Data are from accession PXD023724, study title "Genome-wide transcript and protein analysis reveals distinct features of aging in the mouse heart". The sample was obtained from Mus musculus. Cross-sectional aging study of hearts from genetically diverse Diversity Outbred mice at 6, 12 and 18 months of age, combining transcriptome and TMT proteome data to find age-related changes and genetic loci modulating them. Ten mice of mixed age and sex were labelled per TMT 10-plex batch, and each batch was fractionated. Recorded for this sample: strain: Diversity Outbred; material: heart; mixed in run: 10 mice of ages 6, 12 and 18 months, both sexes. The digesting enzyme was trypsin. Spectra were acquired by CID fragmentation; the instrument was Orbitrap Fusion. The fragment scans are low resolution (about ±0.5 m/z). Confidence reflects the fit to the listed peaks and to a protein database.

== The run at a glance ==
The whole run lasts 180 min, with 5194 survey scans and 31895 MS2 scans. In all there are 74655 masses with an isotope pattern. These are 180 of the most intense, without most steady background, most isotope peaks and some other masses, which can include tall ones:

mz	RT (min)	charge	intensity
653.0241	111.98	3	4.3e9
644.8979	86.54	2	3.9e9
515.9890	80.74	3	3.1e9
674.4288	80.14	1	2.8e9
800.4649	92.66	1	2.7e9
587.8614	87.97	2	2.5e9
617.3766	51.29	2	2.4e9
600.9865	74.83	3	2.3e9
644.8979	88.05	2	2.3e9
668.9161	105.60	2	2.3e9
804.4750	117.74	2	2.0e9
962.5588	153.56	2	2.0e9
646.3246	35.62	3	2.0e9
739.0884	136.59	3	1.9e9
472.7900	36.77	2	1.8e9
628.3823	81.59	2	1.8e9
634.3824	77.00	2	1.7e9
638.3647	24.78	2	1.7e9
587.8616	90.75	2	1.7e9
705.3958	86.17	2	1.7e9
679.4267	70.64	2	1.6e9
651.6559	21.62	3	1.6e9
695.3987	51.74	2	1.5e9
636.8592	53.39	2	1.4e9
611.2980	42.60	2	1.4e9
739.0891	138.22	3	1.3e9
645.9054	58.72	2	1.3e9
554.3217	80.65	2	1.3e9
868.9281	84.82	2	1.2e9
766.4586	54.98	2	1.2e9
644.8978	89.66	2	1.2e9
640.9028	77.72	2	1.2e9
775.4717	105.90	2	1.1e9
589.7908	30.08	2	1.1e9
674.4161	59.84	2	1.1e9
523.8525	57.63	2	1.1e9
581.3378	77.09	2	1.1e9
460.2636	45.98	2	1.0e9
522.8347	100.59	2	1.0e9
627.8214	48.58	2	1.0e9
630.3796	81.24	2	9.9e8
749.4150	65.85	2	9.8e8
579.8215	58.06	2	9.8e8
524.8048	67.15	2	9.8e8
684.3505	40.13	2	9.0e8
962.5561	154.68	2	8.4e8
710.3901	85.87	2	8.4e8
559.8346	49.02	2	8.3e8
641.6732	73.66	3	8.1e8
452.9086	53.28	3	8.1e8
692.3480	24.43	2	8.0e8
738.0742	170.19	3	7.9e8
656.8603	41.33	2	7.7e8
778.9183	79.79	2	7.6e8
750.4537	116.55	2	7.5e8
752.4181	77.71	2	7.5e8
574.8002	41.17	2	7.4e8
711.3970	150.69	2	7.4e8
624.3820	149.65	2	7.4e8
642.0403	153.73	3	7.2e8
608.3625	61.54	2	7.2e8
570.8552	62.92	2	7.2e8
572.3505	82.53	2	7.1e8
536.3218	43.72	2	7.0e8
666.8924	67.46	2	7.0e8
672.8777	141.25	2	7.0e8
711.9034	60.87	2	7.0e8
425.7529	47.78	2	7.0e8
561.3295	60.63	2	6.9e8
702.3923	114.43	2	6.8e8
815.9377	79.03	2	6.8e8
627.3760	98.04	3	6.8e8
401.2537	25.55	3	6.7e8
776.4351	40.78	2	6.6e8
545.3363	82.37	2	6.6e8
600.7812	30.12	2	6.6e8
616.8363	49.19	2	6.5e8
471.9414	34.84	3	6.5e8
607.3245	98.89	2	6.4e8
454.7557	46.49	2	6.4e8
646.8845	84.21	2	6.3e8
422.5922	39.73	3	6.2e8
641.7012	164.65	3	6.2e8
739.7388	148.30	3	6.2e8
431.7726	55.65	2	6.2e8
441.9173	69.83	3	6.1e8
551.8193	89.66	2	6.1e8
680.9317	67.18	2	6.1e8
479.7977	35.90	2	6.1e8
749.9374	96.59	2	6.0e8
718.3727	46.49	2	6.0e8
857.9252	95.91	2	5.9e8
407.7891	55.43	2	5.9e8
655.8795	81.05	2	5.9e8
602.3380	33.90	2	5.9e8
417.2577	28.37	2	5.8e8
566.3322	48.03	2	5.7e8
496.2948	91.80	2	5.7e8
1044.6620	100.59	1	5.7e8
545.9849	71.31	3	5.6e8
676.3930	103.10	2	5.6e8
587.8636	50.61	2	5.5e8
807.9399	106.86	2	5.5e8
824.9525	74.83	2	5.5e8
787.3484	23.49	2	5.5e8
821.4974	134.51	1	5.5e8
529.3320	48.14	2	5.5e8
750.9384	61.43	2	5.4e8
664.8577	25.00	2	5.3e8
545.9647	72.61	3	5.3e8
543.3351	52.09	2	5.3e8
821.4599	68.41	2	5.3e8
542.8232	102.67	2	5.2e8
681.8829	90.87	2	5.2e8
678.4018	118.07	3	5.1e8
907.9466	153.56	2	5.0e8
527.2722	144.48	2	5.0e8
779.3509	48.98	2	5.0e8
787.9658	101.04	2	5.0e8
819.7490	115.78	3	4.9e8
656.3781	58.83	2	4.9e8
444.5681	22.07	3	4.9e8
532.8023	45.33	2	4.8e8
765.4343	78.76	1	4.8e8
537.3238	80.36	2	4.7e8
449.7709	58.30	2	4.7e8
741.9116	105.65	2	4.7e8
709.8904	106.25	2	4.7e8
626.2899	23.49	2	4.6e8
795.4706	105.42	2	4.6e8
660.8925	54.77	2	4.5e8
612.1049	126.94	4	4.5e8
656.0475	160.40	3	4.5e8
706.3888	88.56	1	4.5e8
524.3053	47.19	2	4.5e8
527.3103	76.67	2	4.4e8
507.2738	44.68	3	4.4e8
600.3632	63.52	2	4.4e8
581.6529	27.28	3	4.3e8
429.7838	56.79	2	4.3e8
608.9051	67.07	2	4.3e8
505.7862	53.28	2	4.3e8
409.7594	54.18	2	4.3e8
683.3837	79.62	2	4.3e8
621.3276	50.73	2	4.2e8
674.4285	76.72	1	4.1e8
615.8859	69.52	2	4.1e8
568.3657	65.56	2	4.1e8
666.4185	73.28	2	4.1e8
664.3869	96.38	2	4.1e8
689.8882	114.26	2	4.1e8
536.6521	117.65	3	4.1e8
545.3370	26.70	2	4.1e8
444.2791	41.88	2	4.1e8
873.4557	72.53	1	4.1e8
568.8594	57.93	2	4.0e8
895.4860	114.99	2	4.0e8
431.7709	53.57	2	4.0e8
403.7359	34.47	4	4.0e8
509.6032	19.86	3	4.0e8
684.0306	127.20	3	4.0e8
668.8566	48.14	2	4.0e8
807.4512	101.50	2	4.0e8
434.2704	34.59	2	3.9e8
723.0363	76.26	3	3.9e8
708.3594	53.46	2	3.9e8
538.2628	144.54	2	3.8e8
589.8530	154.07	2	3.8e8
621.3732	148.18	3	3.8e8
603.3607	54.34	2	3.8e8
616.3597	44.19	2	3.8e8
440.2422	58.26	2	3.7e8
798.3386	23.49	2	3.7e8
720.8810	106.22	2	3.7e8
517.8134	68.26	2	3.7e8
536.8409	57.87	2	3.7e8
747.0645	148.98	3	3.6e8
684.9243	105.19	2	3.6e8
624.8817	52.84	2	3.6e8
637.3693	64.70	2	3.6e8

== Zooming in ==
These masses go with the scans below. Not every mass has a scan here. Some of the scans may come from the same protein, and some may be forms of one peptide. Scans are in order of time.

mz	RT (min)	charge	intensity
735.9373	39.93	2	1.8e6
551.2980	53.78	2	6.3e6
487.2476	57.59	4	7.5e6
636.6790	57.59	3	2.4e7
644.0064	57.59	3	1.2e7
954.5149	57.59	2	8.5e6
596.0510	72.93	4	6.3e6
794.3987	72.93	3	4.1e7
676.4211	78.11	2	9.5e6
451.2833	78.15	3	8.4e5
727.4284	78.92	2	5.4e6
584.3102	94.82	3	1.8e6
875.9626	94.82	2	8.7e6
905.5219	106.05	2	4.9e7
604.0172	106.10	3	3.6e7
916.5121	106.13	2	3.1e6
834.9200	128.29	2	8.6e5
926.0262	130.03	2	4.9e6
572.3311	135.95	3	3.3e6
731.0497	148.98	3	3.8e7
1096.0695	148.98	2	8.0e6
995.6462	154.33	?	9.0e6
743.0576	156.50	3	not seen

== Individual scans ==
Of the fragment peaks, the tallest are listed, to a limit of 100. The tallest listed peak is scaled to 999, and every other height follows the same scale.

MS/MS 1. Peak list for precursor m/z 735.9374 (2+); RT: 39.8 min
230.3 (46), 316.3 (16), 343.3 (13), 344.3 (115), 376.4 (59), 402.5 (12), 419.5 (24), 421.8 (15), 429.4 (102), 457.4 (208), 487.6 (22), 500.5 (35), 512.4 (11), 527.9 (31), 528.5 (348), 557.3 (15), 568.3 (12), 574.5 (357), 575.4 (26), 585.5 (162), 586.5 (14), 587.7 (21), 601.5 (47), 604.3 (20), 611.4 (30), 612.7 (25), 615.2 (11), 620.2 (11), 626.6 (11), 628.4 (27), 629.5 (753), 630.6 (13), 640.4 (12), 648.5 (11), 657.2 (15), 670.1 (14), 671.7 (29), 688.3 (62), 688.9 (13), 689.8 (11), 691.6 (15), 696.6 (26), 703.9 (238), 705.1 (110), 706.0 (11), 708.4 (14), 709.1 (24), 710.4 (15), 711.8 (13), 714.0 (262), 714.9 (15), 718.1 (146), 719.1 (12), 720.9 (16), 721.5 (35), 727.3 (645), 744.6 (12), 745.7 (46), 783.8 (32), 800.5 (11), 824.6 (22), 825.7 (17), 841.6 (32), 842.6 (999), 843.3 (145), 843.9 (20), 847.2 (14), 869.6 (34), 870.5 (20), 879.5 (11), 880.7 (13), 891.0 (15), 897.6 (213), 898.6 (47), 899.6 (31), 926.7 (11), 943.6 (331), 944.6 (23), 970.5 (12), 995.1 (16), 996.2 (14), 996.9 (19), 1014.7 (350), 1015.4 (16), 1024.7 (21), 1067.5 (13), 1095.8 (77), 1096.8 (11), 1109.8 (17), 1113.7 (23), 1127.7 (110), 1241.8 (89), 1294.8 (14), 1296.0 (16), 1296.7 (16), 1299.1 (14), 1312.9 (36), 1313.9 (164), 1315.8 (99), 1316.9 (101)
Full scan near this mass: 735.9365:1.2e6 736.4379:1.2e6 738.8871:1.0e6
Call: [TMT6plex]-NLATPGNPTK[TMT6plex]
Match probability: 0.99
Assignments:
- b1+, 344.3
- y1+, 376.4
- a2+, 429.4
- b2+, 457.4
- a3+, 500.5
- b3+, 528.5
- y3+, 574.5
- y3+ iso1, 575.4
- a4+, 601.5
- b4-H2O+, 611.4
- b4+, 629.5
- b4+ iso1, 630.6
- precursor-H2O++, 727.3
- y6-H2O+, 824.6
- y6+, 842.6
- a7+, 869.6
- b7+, 897.6
- b7+ iso1, 898.6
- y7+, 943.6
- y7+ iso1, 944.6
- y8+, 1014.7
- b9+, 1095.8
- b9+ iso1, 1096.8
- y9+, 1127.7

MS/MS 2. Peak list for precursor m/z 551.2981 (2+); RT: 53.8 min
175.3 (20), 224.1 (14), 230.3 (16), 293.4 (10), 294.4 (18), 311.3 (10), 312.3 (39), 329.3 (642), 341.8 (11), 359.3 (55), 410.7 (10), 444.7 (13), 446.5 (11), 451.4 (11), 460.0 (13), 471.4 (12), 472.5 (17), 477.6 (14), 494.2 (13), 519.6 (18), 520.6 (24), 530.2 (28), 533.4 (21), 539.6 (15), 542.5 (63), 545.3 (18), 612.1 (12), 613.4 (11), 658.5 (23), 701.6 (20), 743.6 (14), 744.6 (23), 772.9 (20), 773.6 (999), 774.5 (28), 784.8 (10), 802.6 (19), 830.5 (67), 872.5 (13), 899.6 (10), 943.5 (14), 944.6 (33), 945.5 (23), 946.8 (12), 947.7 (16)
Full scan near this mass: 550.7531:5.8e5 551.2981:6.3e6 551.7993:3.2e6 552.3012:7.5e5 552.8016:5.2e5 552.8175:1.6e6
Call: [TMT6plex]-ELWDGPR
Match probability: 0.98
Assignments:
- y3-NH3+, 312.3
- y3+, 329.3
- b1+, 359.3
- precursor-H2O++, 542.5
- b3+, 658.5
- b4+, 773.6
- b4+ iso1, 774.5
- b5+, 830.5

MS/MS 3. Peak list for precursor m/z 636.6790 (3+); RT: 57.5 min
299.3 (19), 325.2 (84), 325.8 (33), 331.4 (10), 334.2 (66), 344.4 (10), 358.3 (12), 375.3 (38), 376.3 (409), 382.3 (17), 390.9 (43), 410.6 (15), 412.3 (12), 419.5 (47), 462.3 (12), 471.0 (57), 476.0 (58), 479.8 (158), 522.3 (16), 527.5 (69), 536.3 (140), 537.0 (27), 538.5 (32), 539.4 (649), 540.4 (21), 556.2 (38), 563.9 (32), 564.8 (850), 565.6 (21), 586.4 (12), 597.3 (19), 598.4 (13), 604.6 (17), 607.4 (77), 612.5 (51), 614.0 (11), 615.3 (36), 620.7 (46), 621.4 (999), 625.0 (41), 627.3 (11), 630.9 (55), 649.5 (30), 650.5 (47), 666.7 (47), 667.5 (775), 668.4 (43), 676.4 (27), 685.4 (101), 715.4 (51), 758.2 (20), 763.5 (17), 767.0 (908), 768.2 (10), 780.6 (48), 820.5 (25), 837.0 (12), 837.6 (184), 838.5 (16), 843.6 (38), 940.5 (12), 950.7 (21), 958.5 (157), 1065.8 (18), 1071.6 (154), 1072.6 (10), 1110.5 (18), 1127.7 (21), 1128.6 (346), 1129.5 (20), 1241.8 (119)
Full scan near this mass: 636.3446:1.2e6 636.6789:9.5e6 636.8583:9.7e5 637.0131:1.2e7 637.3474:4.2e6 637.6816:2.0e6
Call: [TMT6plex]-NAGNEQDLGIQYK[TMT6plex]
Match probability: 0.99
Assignments:
- y1+, 376.3
- y4++, 390.9
- y5++, 419.5
- y6++, 476.0
- b7++, 479.8
- b8-H2O++, 527.5
- b8++, 536.3
- y2+, 539.4
- y2+ iso1, 540.4
- b9++, 564.8
- b10-H2O++, 612.5
- b10++, 621.4
- y3-H2O+, 649.5
- y3-NH3+, 650.5
- y3+, 667.5
- y3+ iso1, 668.4
- b11-H2O++, 676.4
- b11++, 685.4
- b5+, 715.4
- b12-H2O++, 758.2
- b12++, 767.0
- y4+, 780.6
- y5+, 837.6
- y5+ iso1, 838.5
- b6+, 843.6
- y6+, 950.7
- b7+, 958.5
- b8+, 1071.6
- b8+ iso1, 1072.6
- b9+, 1128.6
- b9+ iso1, 1129.5
- b10+, 1241.8

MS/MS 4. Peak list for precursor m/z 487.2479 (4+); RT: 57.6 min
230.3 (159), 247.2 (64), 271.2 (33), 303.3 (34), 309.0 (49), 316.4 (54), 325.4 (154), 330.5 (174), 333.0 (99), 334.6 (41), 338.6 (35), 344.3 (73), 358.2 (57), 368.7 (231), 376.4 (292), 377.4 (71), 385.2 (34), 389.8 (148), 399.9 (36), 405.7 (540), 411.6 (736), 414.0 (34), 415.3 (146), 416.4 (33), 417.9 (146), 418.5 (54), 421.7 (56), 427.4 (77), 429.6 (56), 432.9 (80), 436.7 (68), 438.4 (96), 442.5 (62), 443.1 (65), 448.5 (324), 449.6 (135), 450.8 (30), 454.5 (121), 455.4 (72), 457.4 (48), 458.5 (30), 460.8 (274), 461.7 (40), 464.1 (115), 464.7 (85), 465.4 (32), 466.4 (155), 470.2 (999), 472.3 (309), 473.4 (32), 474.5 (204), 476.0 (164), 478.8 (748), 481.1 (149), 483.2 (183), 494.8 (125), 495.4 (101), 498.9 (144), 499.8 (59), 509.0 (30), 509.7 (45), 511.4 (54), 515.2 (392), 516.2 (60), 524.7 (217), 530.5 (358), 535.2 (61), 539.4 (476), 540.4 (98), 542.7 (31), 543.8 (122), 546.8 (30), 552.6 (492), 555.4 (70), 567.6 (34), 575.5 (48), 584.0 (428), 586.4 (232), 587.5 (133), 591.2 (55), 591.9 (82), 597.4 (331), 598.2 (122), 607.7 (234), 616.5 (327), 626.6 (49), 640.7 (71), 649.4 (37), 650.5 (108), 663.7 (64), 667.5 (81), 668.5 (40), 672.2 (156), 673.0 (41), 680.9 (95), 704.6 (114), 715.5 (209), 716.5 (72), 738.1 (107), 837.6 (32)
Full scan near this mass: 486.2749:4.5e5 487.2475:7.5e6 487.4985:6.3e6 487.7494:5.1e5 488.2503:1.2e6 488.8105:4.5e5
Relative to scan 3, the neutral mass is about 37.95 Da heavier. The peaks in common include scan 3's b5+, y1+, y2+, y3+, y5+ and y6++. Moved by the same mass, divided by the ion's charge: scan 3's b7++ to 498.9, b9++ to 584.0, b11++ to 704.6.
Call: [TMT6plex]-NAGNEQDLGIQYK[TMT6plex] and a calcium ion in place of two protons (+37.947 Da), position not fixed by the fragments
Match probability: 0.90
Assignments:
- b1+, 344.3
- y1+, 376.4
- y1+ iso1, 377.4
- b2+, 415.3
- b2+ iso1, 416.4
- b3+, 472.3
- b3+ iso1, 473.4
- y6++, 476.0
- b7++, 498.9
- y2+, 539.4
- y2+ iso1, 540.4
- y7++, 552.6
- b9++, 584.0
- b4+, 586.4
- y8++, 616.5
- y3+, 667.5
- y3+ iso1, 668.5
- y9++, 680.9
- b11++, 704.6
- b5+, 715.5
- b5+ iso1, 716.5
- y10++, 738.1
- y5+, 837.6

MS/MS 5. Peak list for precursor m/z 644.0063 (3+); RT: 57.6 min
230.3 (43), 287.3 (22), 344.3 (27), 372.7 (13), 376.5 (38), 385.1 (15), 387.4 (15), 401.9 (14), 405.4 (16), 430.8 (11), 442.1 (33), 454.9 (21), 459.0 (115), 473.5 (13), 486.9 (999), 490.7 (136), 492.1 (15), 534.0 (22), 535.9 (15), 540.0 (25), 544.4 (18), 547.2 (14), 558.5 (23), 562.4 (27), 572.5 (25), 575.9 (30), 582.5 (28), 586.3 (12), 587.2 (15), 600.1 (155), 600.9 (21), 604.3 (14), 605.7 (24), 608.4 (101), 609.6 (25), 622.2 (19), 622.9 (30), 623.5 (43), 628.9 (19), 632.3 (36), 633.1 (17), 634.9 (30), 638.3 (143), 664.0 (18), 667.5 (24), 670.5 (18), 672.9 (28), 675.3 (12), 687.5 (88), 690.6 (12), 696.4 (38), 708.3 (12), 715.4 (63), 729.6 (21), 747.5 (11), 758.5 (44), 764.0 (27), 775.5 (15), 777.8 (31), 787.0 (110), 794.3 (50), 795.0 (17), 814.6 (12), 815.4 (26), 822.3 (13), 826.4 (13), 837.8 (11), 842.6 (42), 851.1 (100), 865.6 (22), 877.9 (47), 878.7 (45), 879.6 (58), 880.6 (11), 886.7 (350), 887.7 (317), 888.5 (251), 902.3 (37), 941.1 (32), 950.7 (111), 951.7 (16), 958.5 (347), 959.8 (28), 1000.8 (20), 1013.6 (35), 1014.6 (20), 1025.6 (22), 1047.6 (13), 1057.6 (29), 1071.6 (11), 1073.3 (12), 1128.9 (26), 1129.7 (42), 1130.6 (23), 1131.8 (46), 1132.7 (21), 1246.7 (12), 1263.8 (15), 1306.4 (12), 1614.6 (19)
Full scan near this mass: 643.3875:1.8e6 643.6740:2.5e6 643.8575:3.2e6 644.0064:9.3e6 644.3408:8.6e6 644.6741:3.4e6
Call: no confident match

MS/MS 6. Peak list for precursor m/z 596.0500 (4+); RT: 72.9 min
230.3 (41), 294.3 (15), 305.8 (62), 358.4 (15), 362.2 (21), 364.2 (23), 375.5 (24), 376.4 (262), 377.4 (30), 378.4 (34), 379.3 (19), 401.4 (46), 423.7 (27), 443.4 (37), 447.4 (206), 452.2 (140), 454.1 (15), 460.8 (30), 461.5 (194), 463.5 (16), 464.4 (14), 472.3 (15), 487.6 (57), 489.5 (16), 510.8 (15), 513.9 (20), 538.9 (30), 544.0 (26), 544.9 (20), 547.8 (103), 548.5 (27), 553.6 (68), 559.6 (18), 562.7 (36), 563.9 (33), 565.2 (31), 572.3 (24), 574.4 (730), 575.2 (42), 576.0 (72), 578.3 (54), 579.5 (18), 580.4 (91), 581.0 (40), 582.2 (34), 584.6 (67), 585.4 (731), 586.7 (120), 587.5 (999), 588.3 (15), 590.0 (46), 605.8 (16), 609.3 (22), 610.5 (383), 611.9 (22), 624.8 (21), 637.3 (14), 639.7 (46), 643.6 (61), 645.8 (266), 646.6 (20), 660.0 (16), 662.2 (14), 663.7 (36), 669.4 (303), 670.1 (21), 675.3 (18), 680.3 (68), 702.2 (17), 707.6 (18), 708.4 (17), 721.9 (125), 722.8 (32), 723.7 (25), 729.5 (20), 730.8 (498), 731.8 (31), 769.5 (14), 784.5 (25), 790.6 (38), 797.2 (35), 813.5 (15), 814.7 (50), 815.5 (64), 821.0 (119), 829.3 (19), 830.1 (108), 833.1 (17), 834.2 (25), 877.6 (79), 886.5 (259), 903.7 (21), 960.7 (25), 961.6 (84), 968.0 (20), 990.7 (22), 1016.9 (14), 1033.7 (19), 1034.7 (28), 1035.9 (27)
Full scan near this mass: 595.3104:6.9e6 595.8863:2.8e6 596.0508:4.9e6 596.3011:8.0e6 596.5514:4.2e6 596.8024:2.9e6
Call: [TMT6plex]-HNNC[Carbamidomethyl]MAEC[Carbamidomethyl]LTPTIYAK[TMT6plex]
Match probability: 0.98
Assignments:
- y1+, 376.4
- y1+ iso1, 377.4
- y2+, 447.4
- y6++, 461.5
- y3+, 610.5
- b10-H2O++, 721.9
- b10++, 730.8
- b12-H2O++, 821.0
- b12++, 830.1
- b5+ or b13++, 886.5
- y6-H2O+, 903.7

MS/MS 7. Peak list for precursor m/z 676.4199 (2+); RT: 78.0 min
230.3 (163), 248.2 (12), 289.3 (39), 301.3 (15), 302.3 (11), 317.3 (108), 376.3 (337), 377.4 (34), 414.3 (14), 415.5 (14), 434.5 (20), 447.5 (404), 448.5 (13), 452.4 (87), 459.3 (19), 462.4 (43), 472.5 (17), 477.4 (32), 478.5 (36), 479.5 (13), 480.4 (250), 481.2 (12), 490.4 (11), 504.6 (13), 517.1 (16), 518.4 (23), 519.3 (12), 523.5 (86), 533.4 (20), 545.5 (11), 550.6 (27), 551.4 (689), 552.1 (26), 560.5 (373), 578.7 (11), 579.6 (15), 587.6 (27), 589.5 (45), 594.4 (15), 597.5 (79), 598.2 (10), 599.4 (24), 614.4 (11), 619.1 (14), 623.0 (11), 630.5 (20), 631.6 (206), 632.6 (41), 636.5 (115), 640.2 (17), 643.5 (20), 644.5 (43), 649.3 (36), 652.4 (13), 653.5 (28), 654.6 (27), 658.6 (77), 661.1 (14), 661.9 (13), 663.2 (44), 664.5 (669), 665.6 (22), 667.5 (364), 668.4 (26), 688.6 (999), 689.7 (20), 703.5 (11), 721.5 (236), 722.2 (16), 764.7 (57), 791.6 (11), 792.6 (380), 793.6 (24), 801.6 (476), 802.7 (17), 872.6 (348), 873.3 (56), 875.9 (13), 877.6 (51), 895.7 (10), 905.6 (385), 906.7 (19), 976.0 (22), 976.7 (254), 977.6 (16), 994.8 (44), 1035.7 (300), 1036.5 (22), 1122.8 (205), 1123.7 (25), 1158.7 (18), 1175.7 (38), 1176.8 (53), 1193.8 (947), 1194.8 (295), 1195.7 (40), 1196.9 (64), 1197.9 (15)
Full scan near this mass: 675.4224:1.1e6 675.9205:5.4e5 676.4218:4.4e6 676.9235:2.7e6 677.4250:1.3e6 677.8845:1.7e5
Call: [TMT6plex]-SYAIGALAK[TMT6plex]
Match probability: 0.99
Assignments:
- a1+, 289.3
- b1+, 317.3
- y1+, 376.3
- y1+ iso1, 377.4
- y2+, 447.5
- y2+ iso1, 448.5
- a2+, 452.4
- b2-H2O+, 462.4
- b2+, 480.4
- b2+ iso1, 481.2
- y8++, 518.4
- a3+, 523.5
- b3+, 551.4
- y3+, 560.5
- y4+, 631.6
- y4+ iso1, 632.6
- a4+, 636.5
- b4+, 664.5
- b4+ iso1, 665.6
- precursor-H2O++, 667.5
- y5+, 688.6
- y5+ iso1, 689.7
- b5+, 721.5
- b6+, 792.6
- b6+ iso1, 793.6
- y6+, 801.6
- y6+ iso1, 802.7
- y7+, 872.6
- a7+, 877.6
- b7+, 905.6
- b7+ iso1, 906.7
- b8+, 976.7
- b8+ iso1, 977.6
- y8+, 1035.7
- y8+ iso1, 1036.5

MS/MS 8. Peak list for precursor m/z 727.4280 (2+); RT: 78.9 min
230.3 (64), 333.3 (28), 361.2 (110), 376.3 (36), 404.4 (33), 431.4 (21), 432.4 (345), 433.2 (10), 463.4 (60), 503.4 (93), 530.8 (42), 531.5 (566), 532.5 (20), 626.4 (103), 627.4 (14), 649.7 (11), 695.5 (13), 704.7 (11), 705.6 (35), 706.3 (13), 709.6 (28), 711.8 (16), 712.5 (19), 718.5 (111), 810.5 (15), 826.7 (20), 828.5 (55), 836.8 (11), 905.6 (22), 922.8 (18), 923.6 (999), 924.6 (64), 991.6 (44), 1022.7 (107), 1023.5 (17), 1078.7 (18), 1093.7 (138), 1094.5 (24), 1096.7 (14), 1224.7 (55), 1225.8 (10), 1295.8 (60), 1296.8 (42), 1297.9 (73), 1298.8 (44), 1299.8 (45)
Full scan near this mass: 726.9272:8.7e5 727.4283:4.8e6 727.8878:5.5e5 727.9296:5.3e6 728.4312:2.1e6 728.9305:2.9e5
Call: [TMT6plex]-MAVPTVYSK[TMT6plex]
Match probability: 0.99
Assignments:
- a1+, 333.3
- b1+, 361.2
- y1+, 376.3
- a2+, 404.4
- b2+, 432.4
- b2+ iso1, 433.2
- y2+, 463.4
- a3+, 503.4
- b3+, 531.5
- b3+ iso1, 532.5
- y3+, 626.4
- y3+ iso1, 627.4
- precursor-H2O++, 718.5
- b6-H2O+, 810.5
- y5+, 826.7
- b6+, 828.5
- y6-H2O+, 905.6
- y6+, 923.6
- y6+ iso1, 924.6
- b7+, 991.6
- y7+, 1022.7
- y7+ iso1, 1023.5
- b8+, 1078.7
- y8+, 1093.7
- y8+ iso1, 1094.5

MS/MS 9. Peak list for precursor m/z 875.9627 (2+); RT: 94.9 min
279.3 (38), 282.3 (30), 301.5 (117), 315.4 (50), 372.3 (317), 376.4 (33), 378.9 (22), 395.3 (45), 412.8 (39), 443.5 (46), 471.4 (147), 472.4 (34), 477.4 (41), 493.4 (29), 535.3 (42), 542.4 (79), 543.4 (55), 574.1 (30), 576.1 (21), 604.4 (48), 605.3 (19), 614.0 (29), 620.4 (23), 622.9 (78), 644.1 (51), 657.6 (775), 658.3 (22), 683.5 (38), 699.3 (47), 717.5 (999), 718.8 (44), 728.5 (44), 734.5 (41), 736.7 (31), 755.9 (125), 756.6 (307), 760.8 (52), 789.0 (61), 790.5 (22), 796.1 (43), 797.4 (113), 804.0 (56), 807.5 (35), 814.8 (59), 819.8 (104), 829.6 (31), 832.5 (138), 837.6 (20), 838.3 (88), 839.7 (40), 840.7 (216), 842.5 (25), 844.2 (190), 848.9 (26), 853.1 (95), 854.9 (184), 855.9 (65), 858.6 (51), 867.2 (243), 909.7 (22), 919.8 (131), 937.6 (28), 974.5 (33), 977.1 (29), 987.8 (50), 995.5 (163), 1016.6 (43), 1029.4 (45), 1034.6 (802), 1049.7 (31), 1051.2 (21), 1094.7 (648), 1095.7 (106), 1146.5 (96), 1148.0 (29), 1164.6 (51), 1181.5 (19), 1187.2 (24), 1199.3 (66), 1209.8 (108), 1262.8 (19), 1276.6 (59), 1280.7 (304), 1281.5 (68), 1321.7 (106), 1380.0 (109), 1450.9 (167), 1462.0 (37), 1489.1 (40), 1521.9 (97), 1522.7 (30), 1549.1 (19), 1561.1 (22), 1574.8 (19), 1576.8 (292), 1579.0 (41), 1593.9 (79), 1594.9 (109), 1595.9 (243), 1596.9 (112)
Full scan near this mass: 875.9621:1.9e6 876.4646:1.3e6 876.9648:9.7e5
Call: [TMT6plex]-AAVADVYDISNIDR
Match probability: 0.99
Assignments:
- b1+, 301.5
- b2+, 372.3
- a3+, 443.5
- b3+, 471.4
- b3+ iso1, 472.4
- b4+, 542.4
- y5+, 604.4
- y5+ iso1, 605.3
- b5+, 657.6
- y6+, 717.5
- a6+, 728.5
- b6+, 756.6
- y7+, 832.5
- precursor-H2O++, 867.2
- b7+, 919.8
- y8+, 995.5
- b8-H2O+, 1016.6
- b8+, 1034.6
- y9+, 1094.7
- y9+ iso1, 1095.7
- y10+, 1209.8
- y11-H2O+, 1262.8
- y11+, 1280.7
- y12+, 1380.0
- y13+, 1450.9
- b12+, 1462.0
- b13+, 1576.8

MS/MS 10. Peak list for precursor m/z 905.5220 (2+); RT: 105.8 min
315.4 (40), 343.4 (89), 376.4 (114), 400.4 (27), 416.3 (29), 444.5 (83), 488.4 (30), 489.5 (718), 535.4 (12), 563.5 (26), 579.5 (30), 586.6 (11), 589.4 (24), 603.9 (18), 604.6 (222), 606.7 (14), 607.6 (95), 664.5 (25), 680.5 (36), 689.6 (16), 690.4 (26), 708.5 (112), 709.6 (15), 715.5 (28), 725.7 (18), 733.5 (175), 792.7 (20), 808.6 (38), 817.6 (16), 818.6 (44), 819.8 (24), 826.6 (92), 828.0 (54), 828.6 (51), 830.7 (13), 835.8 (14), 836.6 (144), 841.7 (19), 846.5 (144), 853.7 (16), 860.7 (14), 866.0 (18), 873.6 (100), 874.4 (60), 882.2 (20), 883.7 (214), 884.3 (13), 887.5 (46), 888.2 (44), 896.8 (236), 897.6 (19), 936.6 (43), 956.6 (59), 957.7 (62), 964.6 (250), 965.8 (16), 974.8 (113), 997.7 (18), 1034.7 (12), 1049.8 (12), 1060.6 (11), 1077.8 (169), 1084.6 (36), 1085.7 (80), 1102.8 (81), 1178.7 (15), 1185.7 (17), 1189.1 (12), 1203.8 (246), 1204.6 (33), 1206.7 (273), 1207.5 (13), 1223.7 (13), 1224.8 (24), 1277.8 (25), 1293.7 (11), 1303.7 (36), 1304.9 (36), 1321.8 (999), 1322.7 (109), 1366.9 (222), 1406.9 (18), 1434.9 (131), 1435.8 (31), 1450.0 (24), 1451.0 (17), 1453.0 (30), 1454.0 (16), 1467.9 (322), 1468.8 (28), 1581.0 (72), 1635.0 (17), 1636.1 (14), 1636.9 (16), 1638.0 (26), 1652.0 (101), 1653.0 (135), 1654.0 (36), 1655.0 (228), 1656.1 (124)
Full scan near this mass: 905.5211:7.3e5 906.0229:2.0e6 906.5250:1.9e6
Call: [TMT6plex]-LTYTQQLEDLK[TMT6plex]
Match probability: 0.99
Assignments:
- a1+, 315.4
- b1+, 343.4
- y1+, 376.4
- a2+, 416.3
- b2+, 444.5
- y2+, 489.5
- a3+, 579.5
- b3-H2O+, 589.4
- y3+, 604.6
- b3+, 607.6
- a4+, 680.5
- b4-H2O+, 690.4
- b4+, 708.5
- b4+ iso1, 709.6
- y4-H2O+, 715.5
- y4+, 733.5
- a5+, 808.6
- b5-H2O+, 818.6
- y5-H2O+, 828.6
- b5+, 836.6
- y5+, 846.5
- precursor-H2O++, 896.8
- a6+, 936.6
- y6-H2O+, 956.6
- y6-NH3+, 957.7
- b6+, 964.6
- b6+ iso1, 965.8
- y6+, 974.8
- b7+, 1077.8
- y7-H2O+, 1084.6
- y7-NH3+, 1085.7
- y7+, 1102.8
- y8+, 1203.8
- y8+ iso1, 1204.6
- b8+, 1206.7
- b9-H2O+, 1303.7
- b9+, 1321.8
- b9+ iso1, 1322.7
- y9+, 1366.9
- b10+, 1434.9
- b10+ iso1, 1435.8
- y10-H2O+, 1450.0
- y10+, 1467.9
- y10+ iso1, 1468.8

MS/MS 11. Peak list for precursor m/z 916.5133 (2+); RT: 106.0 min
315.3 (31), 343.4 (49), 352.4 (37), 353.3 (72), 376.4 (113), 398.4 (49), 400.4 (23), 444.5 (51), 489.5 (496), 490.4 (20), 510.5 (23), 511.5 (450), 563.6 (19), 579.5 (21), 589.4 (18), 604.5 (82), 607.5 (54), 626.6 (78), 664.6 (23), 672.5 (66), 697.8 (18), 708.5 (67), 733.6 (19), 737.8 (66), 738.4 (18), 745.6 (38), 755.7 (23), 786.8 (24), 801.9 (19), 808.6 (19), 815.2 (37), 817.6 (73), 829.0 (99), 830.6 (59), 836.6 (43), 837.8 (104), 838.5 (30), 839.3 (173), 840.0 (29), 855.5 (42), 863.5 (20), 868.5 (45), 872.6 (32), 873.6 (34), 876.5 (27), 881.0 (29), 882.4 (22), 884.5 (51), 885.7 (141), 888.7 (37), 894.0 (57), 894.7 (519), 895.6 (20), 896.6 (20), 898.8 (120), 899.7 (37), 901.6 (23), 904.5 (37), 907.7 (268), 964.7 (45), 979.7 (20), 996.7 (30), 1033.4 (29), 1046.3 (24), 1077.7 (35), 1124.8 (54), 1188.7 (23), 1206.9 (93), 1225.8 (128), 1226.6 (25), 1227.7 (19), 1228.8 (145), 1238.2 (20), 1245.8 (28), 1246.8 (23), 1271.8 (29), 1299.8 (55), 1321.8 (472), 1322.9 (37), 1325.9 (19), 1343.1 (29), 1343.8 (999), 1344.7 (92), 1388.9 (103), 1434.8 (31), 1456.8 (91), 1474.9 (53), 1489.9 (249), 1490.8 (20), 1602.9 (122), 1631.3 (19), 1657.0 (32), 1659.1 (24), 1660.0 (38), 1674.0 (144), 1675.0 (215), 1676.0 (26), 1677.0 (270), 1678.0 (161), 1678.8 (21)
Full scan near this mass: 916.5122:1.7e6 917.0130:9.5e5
Call: not identified

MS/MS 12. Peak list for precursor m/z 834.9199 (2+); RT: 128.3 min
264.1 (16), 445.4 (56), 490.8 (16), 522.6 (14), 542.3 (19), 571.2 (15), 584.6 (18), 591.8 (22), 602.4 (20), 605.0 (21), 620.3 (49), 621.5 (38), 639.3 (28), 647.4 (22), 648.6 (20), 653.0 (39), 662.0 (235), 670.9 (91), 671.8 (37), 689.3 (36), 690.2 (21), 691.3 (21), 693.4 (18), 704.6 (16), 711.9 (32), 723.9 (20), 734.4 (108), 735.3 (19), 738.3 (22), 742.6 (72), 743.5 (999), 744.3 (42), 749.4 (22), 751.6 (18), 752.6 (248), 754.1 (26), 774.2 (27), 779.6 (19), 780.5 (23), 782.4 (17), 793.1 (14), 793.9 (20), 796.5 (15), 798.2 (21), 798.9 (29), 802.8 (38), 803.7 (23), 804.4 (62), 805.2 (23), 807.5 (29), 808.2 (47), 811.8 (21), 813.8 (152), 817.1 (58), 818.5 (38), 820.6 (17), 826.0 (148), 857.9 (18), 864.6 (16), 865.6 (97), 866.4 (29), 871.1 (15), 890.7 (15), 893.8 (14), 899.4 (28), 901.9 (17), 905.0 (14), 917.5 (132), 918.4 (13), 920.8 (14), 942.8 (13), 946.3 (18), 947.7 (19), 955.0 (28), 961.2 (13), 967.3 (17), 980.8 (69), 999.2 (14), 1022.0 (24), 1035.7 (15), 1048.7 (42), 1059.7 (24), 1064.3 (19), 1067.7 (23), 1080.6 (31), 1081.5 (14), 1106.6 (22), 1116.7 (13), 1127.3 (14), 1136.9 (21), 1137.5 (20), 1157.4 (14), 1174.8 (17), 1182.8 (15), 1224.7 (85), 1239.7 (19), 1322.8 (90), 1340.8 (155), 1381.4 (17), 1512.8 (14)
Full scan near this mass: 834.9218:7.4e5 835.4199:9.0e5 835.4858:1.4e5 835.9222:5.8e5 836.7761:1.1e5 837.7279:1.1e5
Call: [TMT6plex]-NTPPILDSDGTYF
Match probability: 0.99
Assignments:
- b2+, 445.4
- y5+, 602.4
- y6+, 689.3
- y6+ iso1, 690.2
- b5+, 752.6
- y7+, 804.4
- precursor-H2O++, 826.0
- b6+, 865.6
- b6+ iso1, 866.4
- y8-H2O+, 899.4
- y8+, 917.5
- y8+ iso1, 918.4
- b8+, 1067.7
- y11+, 1224.7
- b11-H2O+, 1322.8
- b11+, 1340.8

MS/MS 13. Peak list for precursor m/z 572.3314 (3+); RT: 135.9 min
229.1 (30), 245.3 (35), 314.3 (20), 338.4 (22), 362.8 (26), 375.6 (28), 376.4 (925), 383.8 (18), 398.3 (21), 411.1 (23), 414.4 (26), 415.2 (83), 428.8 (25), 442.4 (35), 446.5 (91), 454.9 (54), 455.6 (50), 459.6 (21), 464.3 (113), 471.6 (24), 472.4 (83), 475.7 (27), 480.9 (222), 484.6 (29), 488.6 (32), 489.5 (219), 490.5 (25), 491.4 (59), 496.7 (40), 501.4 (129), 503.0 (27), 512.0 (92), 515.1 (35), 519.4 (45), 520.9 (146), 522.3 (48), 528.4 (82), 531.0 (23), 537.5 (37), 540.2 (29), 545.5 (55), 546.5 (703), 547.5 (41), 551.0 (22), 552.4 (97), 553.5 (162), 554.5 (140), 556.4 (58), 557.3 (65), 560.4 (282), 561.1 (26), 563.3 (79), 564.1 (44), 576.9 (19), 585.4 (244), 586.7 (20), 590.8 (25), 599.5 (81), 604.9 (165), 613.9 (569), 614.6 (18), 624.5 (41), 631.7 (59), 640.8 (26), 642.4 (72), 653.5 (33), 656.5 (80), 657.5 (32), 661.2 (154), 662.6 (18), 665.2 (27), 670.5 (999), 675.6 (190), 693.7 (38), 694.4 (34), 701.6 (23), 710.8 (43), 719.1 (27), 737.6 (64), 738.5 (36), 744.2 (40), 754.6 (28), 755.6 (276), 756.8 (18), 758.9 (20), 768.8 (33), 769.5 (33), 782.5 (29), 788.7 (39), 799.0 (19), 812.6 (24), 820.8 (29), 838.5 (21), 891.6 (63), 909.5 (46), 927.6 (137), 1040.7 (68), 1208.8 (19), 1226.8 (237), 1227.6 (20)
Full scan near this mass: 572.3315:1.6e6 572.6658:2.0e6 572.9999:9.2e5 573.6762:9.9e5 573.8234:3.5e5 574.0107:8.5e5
Call: EVENVAITALEGLK[TMT6plex]
Match probability: 0.99
Assignments:
- y1+, 376.4
- b9++, 464.3
- y7++, 480.9
- y2+, 489.5
- y2+ iso1, 490.5
- b10-H2O++, 512.0
- b10++, 520.9
- y3-H2O+ or y8-H2O++, 528.4
- y8++, 537.5
- y3+, 546.5
- y3+ iso1, 547.5
- b5-H2O+, 553.5
- b11++, 585.4
- b12-H2O++, 604.9
- b12++, 613.9
- b6+, 642.4
- b13++, 670.5
- y4+, 675.6
- y12++, 744.2
- b7+, 755.6
- y5+, 788.7
- b8-H2O+, 838.5
- b9+, 927.6
- b10+, 1040.7
- b12+, 1226.8
- b12+ iso1, 1227.6

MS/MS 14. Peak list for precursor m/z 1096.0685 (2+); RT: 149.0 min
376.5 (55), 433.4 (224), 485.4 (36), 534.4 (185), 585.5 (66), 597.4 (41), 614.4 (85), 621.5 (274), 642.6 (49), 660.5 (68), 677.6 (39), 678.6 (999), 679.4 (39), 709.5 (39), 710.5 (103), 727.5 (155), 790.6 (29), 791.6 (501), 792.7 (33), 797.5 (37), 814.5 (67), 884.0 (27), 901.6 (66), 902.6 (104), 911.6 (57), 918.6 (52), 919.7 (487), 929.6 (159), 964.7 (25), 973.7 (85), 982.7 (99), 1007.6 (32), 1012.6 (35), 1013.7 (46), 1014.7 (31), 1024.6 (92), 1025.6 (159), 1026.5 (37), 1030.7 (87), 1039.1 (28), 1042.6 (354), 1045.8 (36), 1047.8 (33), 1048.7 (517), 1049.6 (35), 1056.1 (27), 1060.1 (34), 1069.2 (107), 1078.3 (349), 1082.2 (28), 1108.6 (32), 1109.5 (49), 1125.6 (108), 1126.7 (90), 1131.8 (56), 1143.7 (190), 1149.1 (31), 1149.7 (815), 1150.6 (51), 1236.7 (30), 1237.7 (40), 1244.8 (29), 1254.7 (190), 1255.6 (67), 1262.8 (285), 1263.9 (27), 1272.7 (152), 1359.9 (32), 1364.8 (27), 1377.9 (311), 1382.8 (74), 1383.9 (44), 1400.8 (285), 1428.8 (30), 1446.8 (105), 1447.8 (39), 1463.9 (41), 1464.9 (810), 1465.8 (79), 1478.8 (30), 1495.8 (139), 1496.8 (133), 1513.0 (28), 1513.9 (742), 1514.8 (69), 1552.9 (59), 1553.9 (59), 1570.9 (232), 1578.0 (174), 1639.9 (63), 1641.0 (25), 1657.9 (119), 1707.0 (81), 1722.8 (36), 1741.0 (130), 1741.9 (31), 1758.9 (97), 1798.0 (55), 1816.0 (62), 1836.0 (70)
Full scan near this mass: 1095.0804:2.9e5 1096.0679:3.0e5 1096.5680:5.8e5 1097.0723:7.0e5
Call: NLQEEISDLTEQLGSTGK[TMT6plex]
Match probability: 0.99
Assignments:
- y1+, 376.5
- y2+, 433.4
- b4+, 485.4
- y3+, 534.4
- b5-NH3+, 597.4
- b5+, 614.4
- y4+, 621.5
- y5-H2O+, 660.5
- y5+, 678.6
- y5+ iso1, 679.4
- b6-H2O+, 709.5
- b6-NH3+, 710.5
- b6+, 727.5
- y6+, 791.6
- y6+ iso1, 792.7
- b7-NH3+, 797.5
- b7+, 814.5
- y7-NH3+, 902.6
- b8-H2O+, 911.6
- y15++, 918.6
- y7+, 919.7
- b8+, 929.6
- y16-H2O++, 973.7
- y16++, 982.7
- b9-H2O+, 1024.6
- b9-NH3+, 1025.6
- b9-NH3+ iso1, 1026.5
- y8-H2O+, 1030.7
- b9+, 1042.6
- y8+, 1048.7
- y8+ iso1, 1049.6
- b10-H2O+, 1125.6
- b10-H2O+ iso1, 1126.7
- y9-H2O+, 1131.8
- b10+, 1143.7
- y9+, 1149.7
- y9+ iso1, 1150.6
- y10-H2O+, 1244.8
- b11-H2O+, 1254.7
- y10+, 1262.8
- y10+ iso1, 1263.9
- b11+, 1272.7
- y11+, 1377.9
- b12-H2O+, 1382.8
- b12+, 1400.8
- y12-H2O+, 1446.8
- y12+, 1464.9
- y12+ iso1, 1465.8
- b13-H2O+, 1495.8
- b13+, 1513.9
- b13+ iso1, 1514.8
- b14-H2O+, 1552.9
- b14+, 1570.9
- y13+, 1578.0
- b15-H2O+, 1639.9
- b15+, 1657.9
- y14+, 1707.0
- b16-H2O+, 1741.0
- b16+, 1758.9
- b17-H2O+, 1798.0
- b17+, 1816.0
- y15+, 1836.0

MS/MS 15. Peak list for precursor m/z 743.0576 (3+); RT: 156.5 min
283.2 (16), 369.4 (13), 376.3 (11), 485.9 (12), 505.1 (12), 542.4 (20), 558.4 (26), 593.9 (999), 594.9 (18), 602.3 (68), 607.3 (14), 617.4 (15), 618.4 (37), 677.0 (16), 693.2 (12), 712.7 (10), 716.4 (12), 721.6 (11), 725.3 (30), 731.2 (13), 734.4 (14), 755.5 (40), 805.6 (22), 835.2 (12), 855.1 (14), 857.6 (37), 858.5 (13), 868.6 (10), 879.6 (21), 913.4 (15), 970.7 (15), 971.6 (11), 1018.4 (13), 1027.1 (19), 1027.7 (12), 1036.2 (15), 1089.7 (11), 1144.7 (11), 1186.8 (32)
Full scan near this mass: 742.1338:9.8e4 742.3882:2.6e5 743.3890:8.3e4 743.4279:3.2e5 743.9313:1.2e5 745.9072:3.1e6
Call: [TMT6plex]-EQAPSDLLEFLHSQIDR
Match probability: 0.90
Assignments:
- b3+, 558.4
- y5+, 618.4
- y6+, 755.5
- b12++, 805.6
- b6+, 857.6
- b6+ iso1, 858.5
- y9+, 1144.7

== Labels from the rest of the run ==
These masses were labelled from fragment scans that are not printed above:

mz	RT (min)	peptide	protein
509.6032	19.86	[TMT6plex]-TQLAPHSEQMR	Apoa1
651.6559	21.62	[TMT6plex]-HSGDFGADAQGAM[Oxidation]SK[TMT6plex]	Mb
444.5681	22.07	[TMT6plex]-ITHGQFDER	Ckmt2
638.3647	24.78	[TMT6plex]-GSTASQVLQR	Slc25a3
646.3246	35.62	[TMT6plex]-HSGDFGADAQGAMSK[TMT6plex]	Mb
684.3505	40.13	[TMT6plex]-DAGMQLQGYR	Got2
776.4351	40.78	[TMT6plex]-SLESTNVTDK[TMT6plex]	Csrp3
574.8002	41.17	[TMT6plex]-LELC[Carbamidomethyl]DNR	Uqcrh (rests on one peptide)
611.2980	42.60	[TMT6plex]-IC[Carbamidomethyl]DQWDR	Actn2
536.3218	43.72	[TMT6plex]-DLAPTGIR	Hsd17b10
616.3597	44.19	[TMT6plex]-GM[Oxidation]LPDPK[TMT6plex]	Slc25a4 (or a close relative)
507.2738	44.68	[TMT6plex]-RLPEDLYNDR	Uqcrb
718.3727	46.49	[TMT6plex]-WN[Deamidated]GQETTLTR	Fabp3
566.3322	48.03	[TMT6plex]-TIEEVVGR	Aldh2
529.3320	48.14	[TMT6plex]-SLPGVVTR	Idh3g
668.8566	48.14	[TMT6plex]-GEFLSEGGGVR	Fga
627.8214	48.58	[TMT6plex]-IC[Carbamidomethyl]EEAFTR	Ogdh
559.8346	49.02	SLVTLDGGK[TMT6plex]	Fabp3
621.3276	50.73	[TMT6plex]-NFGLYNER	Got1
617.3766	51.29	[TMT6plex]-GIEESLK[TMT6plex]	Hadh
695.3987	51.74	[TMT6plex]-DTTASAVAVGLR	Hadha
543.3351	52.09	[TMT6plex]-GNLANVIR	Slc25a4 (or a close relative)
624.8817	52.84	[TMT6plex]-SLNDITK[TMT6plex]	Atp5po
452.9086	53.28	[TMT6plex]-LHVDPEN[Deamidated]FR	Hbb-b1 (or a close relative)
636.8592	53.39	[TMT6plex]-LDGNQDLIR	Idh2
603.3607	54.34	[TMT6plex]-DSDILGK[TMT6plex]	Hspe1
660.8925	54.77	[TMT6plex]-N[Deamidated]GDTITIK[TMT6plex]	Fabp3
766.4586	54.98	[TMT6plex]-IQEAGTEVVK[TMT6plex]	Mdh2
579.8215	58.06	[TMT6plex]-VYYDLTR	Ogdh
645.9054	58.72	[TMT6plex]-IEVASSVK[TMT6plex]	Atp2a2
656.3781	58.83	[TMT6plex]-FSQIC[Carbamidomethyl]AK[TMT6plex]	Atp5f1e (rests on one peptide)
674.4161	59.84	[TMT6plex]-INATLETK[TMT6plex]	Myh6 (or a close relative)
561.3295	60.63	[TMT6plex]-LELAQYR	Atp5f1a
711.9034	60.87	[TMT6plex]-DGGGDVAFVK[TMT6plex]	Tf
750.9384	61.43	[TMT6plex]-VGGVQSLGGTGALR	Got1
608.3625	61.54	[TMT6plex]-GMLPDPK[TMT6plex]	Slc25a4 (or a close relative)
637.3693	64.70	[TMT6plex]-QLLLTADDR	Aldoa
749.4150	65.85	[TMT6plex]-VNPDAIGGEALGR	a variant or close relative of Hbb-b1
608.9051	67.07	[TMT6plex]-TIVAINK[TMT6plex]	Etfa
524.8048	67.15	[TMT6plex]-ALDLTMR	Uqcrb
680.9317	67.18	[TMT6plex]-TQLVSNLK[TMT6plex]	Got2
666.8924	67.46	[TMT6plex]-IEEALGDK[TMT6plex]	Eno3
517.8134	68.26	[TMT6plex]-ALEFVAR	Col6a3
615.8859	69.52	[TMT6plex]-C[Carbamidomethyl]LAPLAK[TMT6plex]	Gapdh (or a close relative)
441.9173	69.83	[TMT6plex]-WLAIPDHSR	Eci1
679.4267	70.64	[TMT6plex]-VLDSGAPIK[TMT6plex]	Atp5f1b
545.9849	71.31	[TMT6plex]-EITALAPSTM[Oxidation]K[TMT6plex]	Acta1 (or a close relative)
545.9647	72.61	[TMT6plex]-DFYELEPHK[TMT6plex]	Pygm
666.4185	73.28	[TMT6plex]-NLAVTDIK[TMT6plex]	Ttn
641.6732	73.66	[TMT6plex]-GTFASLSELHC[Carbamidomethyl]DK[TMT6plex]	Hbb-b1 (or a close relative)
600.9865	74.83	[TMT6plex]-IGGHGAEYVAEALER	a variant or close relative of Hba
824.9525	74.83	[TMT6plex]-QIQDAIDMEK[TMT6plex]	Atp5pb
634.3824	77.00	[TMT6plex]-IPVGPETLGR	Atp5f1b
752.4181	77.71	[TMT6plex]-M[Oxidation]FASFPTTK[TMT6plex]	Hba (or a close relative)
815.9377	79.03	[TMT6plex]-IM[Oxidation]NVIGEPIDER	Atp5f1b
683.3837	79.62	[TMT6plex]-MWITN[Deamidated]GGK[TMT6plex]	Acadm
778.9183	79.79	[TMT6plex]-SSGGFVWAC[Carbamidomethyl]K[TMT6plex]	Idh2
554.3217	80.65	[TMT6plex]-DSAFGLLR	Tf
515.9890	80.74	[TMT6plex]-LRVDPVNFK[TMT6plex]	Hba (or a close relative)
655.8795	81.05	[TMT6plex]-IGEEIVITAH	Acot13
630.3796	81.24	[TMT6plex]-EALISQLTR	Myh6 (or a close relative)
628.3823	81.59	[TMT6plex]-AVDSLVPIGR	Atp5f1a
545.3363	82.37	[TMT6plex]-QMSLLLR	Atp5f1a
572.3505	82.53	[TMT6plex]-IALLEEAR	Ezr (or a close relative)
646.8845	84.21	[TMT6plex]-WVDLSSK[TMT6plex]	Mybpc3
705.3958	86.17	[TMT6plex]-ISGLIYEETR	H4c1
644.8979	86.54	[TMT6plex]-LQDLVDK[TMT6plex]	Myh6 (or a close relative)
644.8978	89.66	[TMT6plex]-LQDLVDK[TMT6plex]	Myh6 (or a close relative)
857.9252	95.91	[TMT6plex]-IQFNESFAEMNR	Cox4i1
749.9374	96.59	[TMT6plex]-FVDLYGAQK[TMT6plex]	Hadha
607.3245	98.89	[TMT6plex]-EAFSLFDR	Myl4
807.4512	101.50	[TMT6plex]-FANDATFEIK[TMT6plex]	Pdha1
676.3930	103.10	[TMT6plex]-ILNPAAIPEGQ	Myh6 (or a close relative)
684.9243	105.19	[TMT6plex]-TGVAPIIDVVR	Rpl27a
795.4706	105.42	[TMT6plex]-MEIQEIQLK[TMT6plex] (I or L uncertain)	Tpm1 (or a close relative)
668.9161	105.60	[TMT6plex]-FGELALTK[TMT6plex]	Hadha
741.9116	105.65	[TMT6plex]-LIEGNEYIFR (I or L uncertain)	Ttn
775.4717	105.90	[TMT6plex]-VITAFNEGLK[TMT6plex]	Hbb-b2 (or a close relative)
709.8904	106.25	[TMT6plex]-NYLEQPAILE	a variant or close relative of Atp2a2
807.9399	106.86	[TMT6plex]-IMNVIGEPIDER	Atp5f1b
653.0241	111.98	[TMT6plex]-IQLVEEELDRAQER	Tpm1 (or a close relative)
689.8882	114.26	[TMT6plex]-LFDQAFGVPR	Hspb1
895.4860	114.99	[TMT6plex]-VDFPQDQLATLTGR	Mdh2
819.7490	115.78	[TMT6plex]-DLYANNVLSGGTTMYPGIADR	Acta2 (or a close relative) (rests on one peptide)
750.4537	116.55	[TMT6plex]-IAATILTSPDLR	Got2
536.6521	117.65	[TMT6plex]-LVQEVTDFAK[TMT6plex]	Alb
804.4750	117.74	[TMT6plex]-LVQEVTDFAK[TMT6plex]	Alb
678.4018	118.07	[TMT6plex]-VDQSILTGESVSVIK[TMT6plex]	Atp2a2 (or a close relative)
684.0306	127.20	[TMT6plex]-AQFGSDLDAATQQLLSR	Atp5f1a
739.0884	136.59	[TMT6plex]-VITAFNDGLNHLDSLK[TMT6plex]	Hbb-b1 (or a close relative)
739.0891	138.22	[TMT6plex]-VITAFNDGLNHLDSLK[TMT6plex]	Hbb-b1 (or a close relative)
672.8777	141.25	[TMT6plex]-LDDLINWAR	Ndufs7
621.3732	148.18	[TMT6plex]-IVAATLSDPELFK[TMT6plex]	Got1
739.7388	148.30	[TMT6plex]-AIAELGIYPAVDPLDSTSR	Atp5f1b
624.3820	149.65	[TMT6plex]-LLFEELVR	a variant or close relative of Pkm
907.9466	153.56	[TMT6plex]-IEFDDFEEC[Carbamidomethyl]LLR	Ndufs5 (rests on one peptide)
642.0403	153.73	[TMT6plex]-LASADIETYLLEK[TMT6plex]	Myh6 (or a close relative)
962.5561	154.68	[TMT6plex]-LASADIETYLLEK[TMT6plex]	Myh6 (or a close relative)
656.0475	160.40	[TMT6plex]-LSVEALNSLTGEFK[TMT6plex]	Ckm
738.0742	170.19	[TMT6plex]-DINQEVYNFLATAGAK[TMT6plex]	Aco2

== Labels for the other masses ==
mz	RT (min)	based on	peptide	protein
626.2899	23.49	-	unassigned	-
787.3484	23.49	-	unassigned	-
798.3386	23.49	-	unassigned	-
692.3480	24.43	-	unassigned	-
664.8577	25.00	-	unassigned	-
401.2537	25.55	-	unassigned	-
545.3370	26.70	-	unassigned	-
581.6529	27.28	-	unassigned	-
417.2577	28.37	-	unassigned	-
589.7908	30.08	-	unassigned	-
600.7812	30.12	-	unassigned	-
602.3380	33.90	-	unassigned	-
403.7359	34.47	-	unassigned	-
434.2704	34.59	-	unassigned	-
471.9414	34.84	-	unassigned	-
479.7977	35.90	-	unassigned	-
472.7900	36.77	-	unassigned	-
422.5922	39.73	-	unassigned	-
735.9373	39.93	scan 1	[TMT6plex]-NLATPGNPTK[TMT6plex]	Adprhl1
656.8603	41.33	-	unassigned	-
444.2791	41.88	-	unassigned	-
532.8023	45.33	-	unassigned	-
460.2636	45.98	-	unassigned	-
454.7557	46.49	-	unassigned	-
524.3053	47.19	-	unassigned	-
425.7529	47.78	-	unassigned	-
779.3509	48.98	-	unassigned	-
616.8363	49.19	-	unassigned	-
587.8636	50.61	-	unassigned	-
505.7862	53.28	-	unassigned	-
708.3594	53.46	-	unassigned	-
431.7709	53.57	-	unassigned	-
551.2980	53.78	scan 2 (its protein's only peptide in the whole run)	[TMT6plex]-ELWDGPR	Xpnpep3 (rests on one peptide)
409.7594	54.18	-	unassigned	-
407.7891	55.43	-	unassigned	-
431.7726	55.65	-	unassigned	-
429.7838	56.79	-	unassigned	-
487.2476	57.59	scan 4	[TMT6plex]-NAGNEQDLGIQYK[TMT6plex] with a calcium ion in place of two protons (+37.947 Da); the site is not settled	Ctnna1
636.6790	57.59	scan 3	[TMT6plex]-NAGNEQDLGIQYK[TMT6plex]	Ctnna1
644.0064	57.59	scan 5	unassigned	-
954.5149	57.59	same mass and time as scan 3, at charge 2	[TMT6plex]-NAGNEQDLGIQYK[TMT6plex]	Ctnna1
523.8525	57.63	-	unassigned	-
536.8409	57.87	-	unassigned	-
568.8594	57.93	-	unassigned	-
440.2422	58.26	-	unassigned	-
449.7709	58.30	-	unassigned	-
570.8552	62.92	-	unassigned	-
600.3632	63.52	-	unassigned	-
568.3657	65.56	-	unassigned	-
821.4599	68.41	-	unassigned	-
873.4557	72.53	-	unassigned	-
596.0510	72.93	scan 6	[TMT6plex]-HNNC[Carbamidomethyl]MAEC[Carbamidomethyl]LTPTIYAK[TMT6plex]	Ckmt2
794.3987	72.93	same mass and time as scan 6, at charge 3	[TMT6plex]-HNNC[Carbamidomethyl]MAEC[Carbamidomethyl]LTPTIYAK[TMT6plex]	Ckmt2
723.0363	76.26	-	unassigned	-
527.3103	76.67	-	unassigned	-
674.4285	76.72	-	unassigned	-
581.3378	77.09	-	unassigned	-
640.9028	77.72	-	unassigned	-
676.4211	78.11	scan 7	[TMT6plex]-SYAIGALAK[TMT6plex]	Myh7
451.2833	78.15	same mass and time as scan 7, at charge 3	[TMT6plex]-SYAIGALAK[TMT6plex]	Myh7
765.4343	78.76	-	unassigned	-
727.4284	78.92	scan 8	[TMT6plex]-MAVPTVYSK[TMT6plex]	Acsf3
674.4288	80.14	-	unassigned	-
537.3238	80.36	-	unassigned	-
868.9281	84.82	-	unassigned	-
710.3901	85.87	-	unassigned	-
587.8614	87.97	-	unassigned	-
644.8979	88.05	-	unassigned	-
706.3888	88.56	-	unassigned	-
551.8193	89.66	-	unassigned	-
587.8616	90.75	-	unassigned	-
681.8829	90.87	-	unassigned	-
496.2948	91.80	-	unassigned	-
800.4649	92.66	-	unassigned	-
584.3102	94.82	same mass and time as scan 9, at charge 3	[TMT6plex]-AAVADVYDISNIDR	Ckmt2
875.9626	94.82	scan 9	[TMT6plex]-AAVADVYDISNIDR	Ckmt2
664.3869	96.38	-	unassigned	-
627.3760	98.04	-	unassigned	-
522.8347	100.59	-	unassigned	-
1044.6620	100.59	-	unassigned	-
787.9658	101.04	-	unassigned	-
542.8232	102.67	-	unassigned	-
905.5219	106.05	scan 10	[TMT6plex]-LTYTQQLEDLK[TMT6plex]	Myh7
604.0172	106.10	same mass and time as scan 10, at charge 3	[TMT6plex]-LTYTQQLEDLK[TMT6plex]	Myh7
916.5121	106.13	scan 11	unassigned	-
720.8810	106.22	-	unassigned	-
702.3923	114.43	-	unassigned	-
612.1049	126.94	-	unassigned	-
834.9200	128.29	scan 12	[TMT6plex]-NTPPILDSDGTYF	Ig gamma-3 chain C region (P03987)
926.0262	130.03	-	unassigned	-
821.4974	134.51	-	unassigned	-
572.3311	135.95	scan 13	EVENVAITALEGLK[TMT6plex]	Ckmt2
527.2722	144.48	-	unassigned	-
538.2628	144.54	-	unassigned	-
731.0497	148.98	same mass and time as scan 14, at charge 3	NLQEEISDLTEQLGSTGK[TMT6plex]	Myh7
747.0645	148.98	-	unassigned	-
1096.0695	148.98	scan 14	NLQEEISDLTEQLGSTGK[TMT6plex]	Myh7
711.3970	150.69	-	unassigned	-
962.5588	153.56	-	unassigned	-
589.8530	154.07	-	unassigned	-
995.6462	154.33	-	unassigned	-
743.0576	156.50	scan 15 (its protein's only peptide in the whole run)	[TMT6plex]-EQAPSDLLEFLHSQIDR	Csgalnact2 (rests on one peptide)
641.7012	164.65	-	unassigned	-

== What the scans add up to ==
- Scans 6, 9 and 13: 3 peptides of Creatine kinase S-type, mitochondrial (Ckmt2, Q6P8J7). These scans cover residues 60-75, 187-200 and 362-375 of its 419 residues.
- Scans 7, 10 and 14: 3 peptides of Myosin-7 (Myh7, Q91Z83). These scans cover residues 421-429, 1306-1316 and 1504-1521 of its 1935 residues.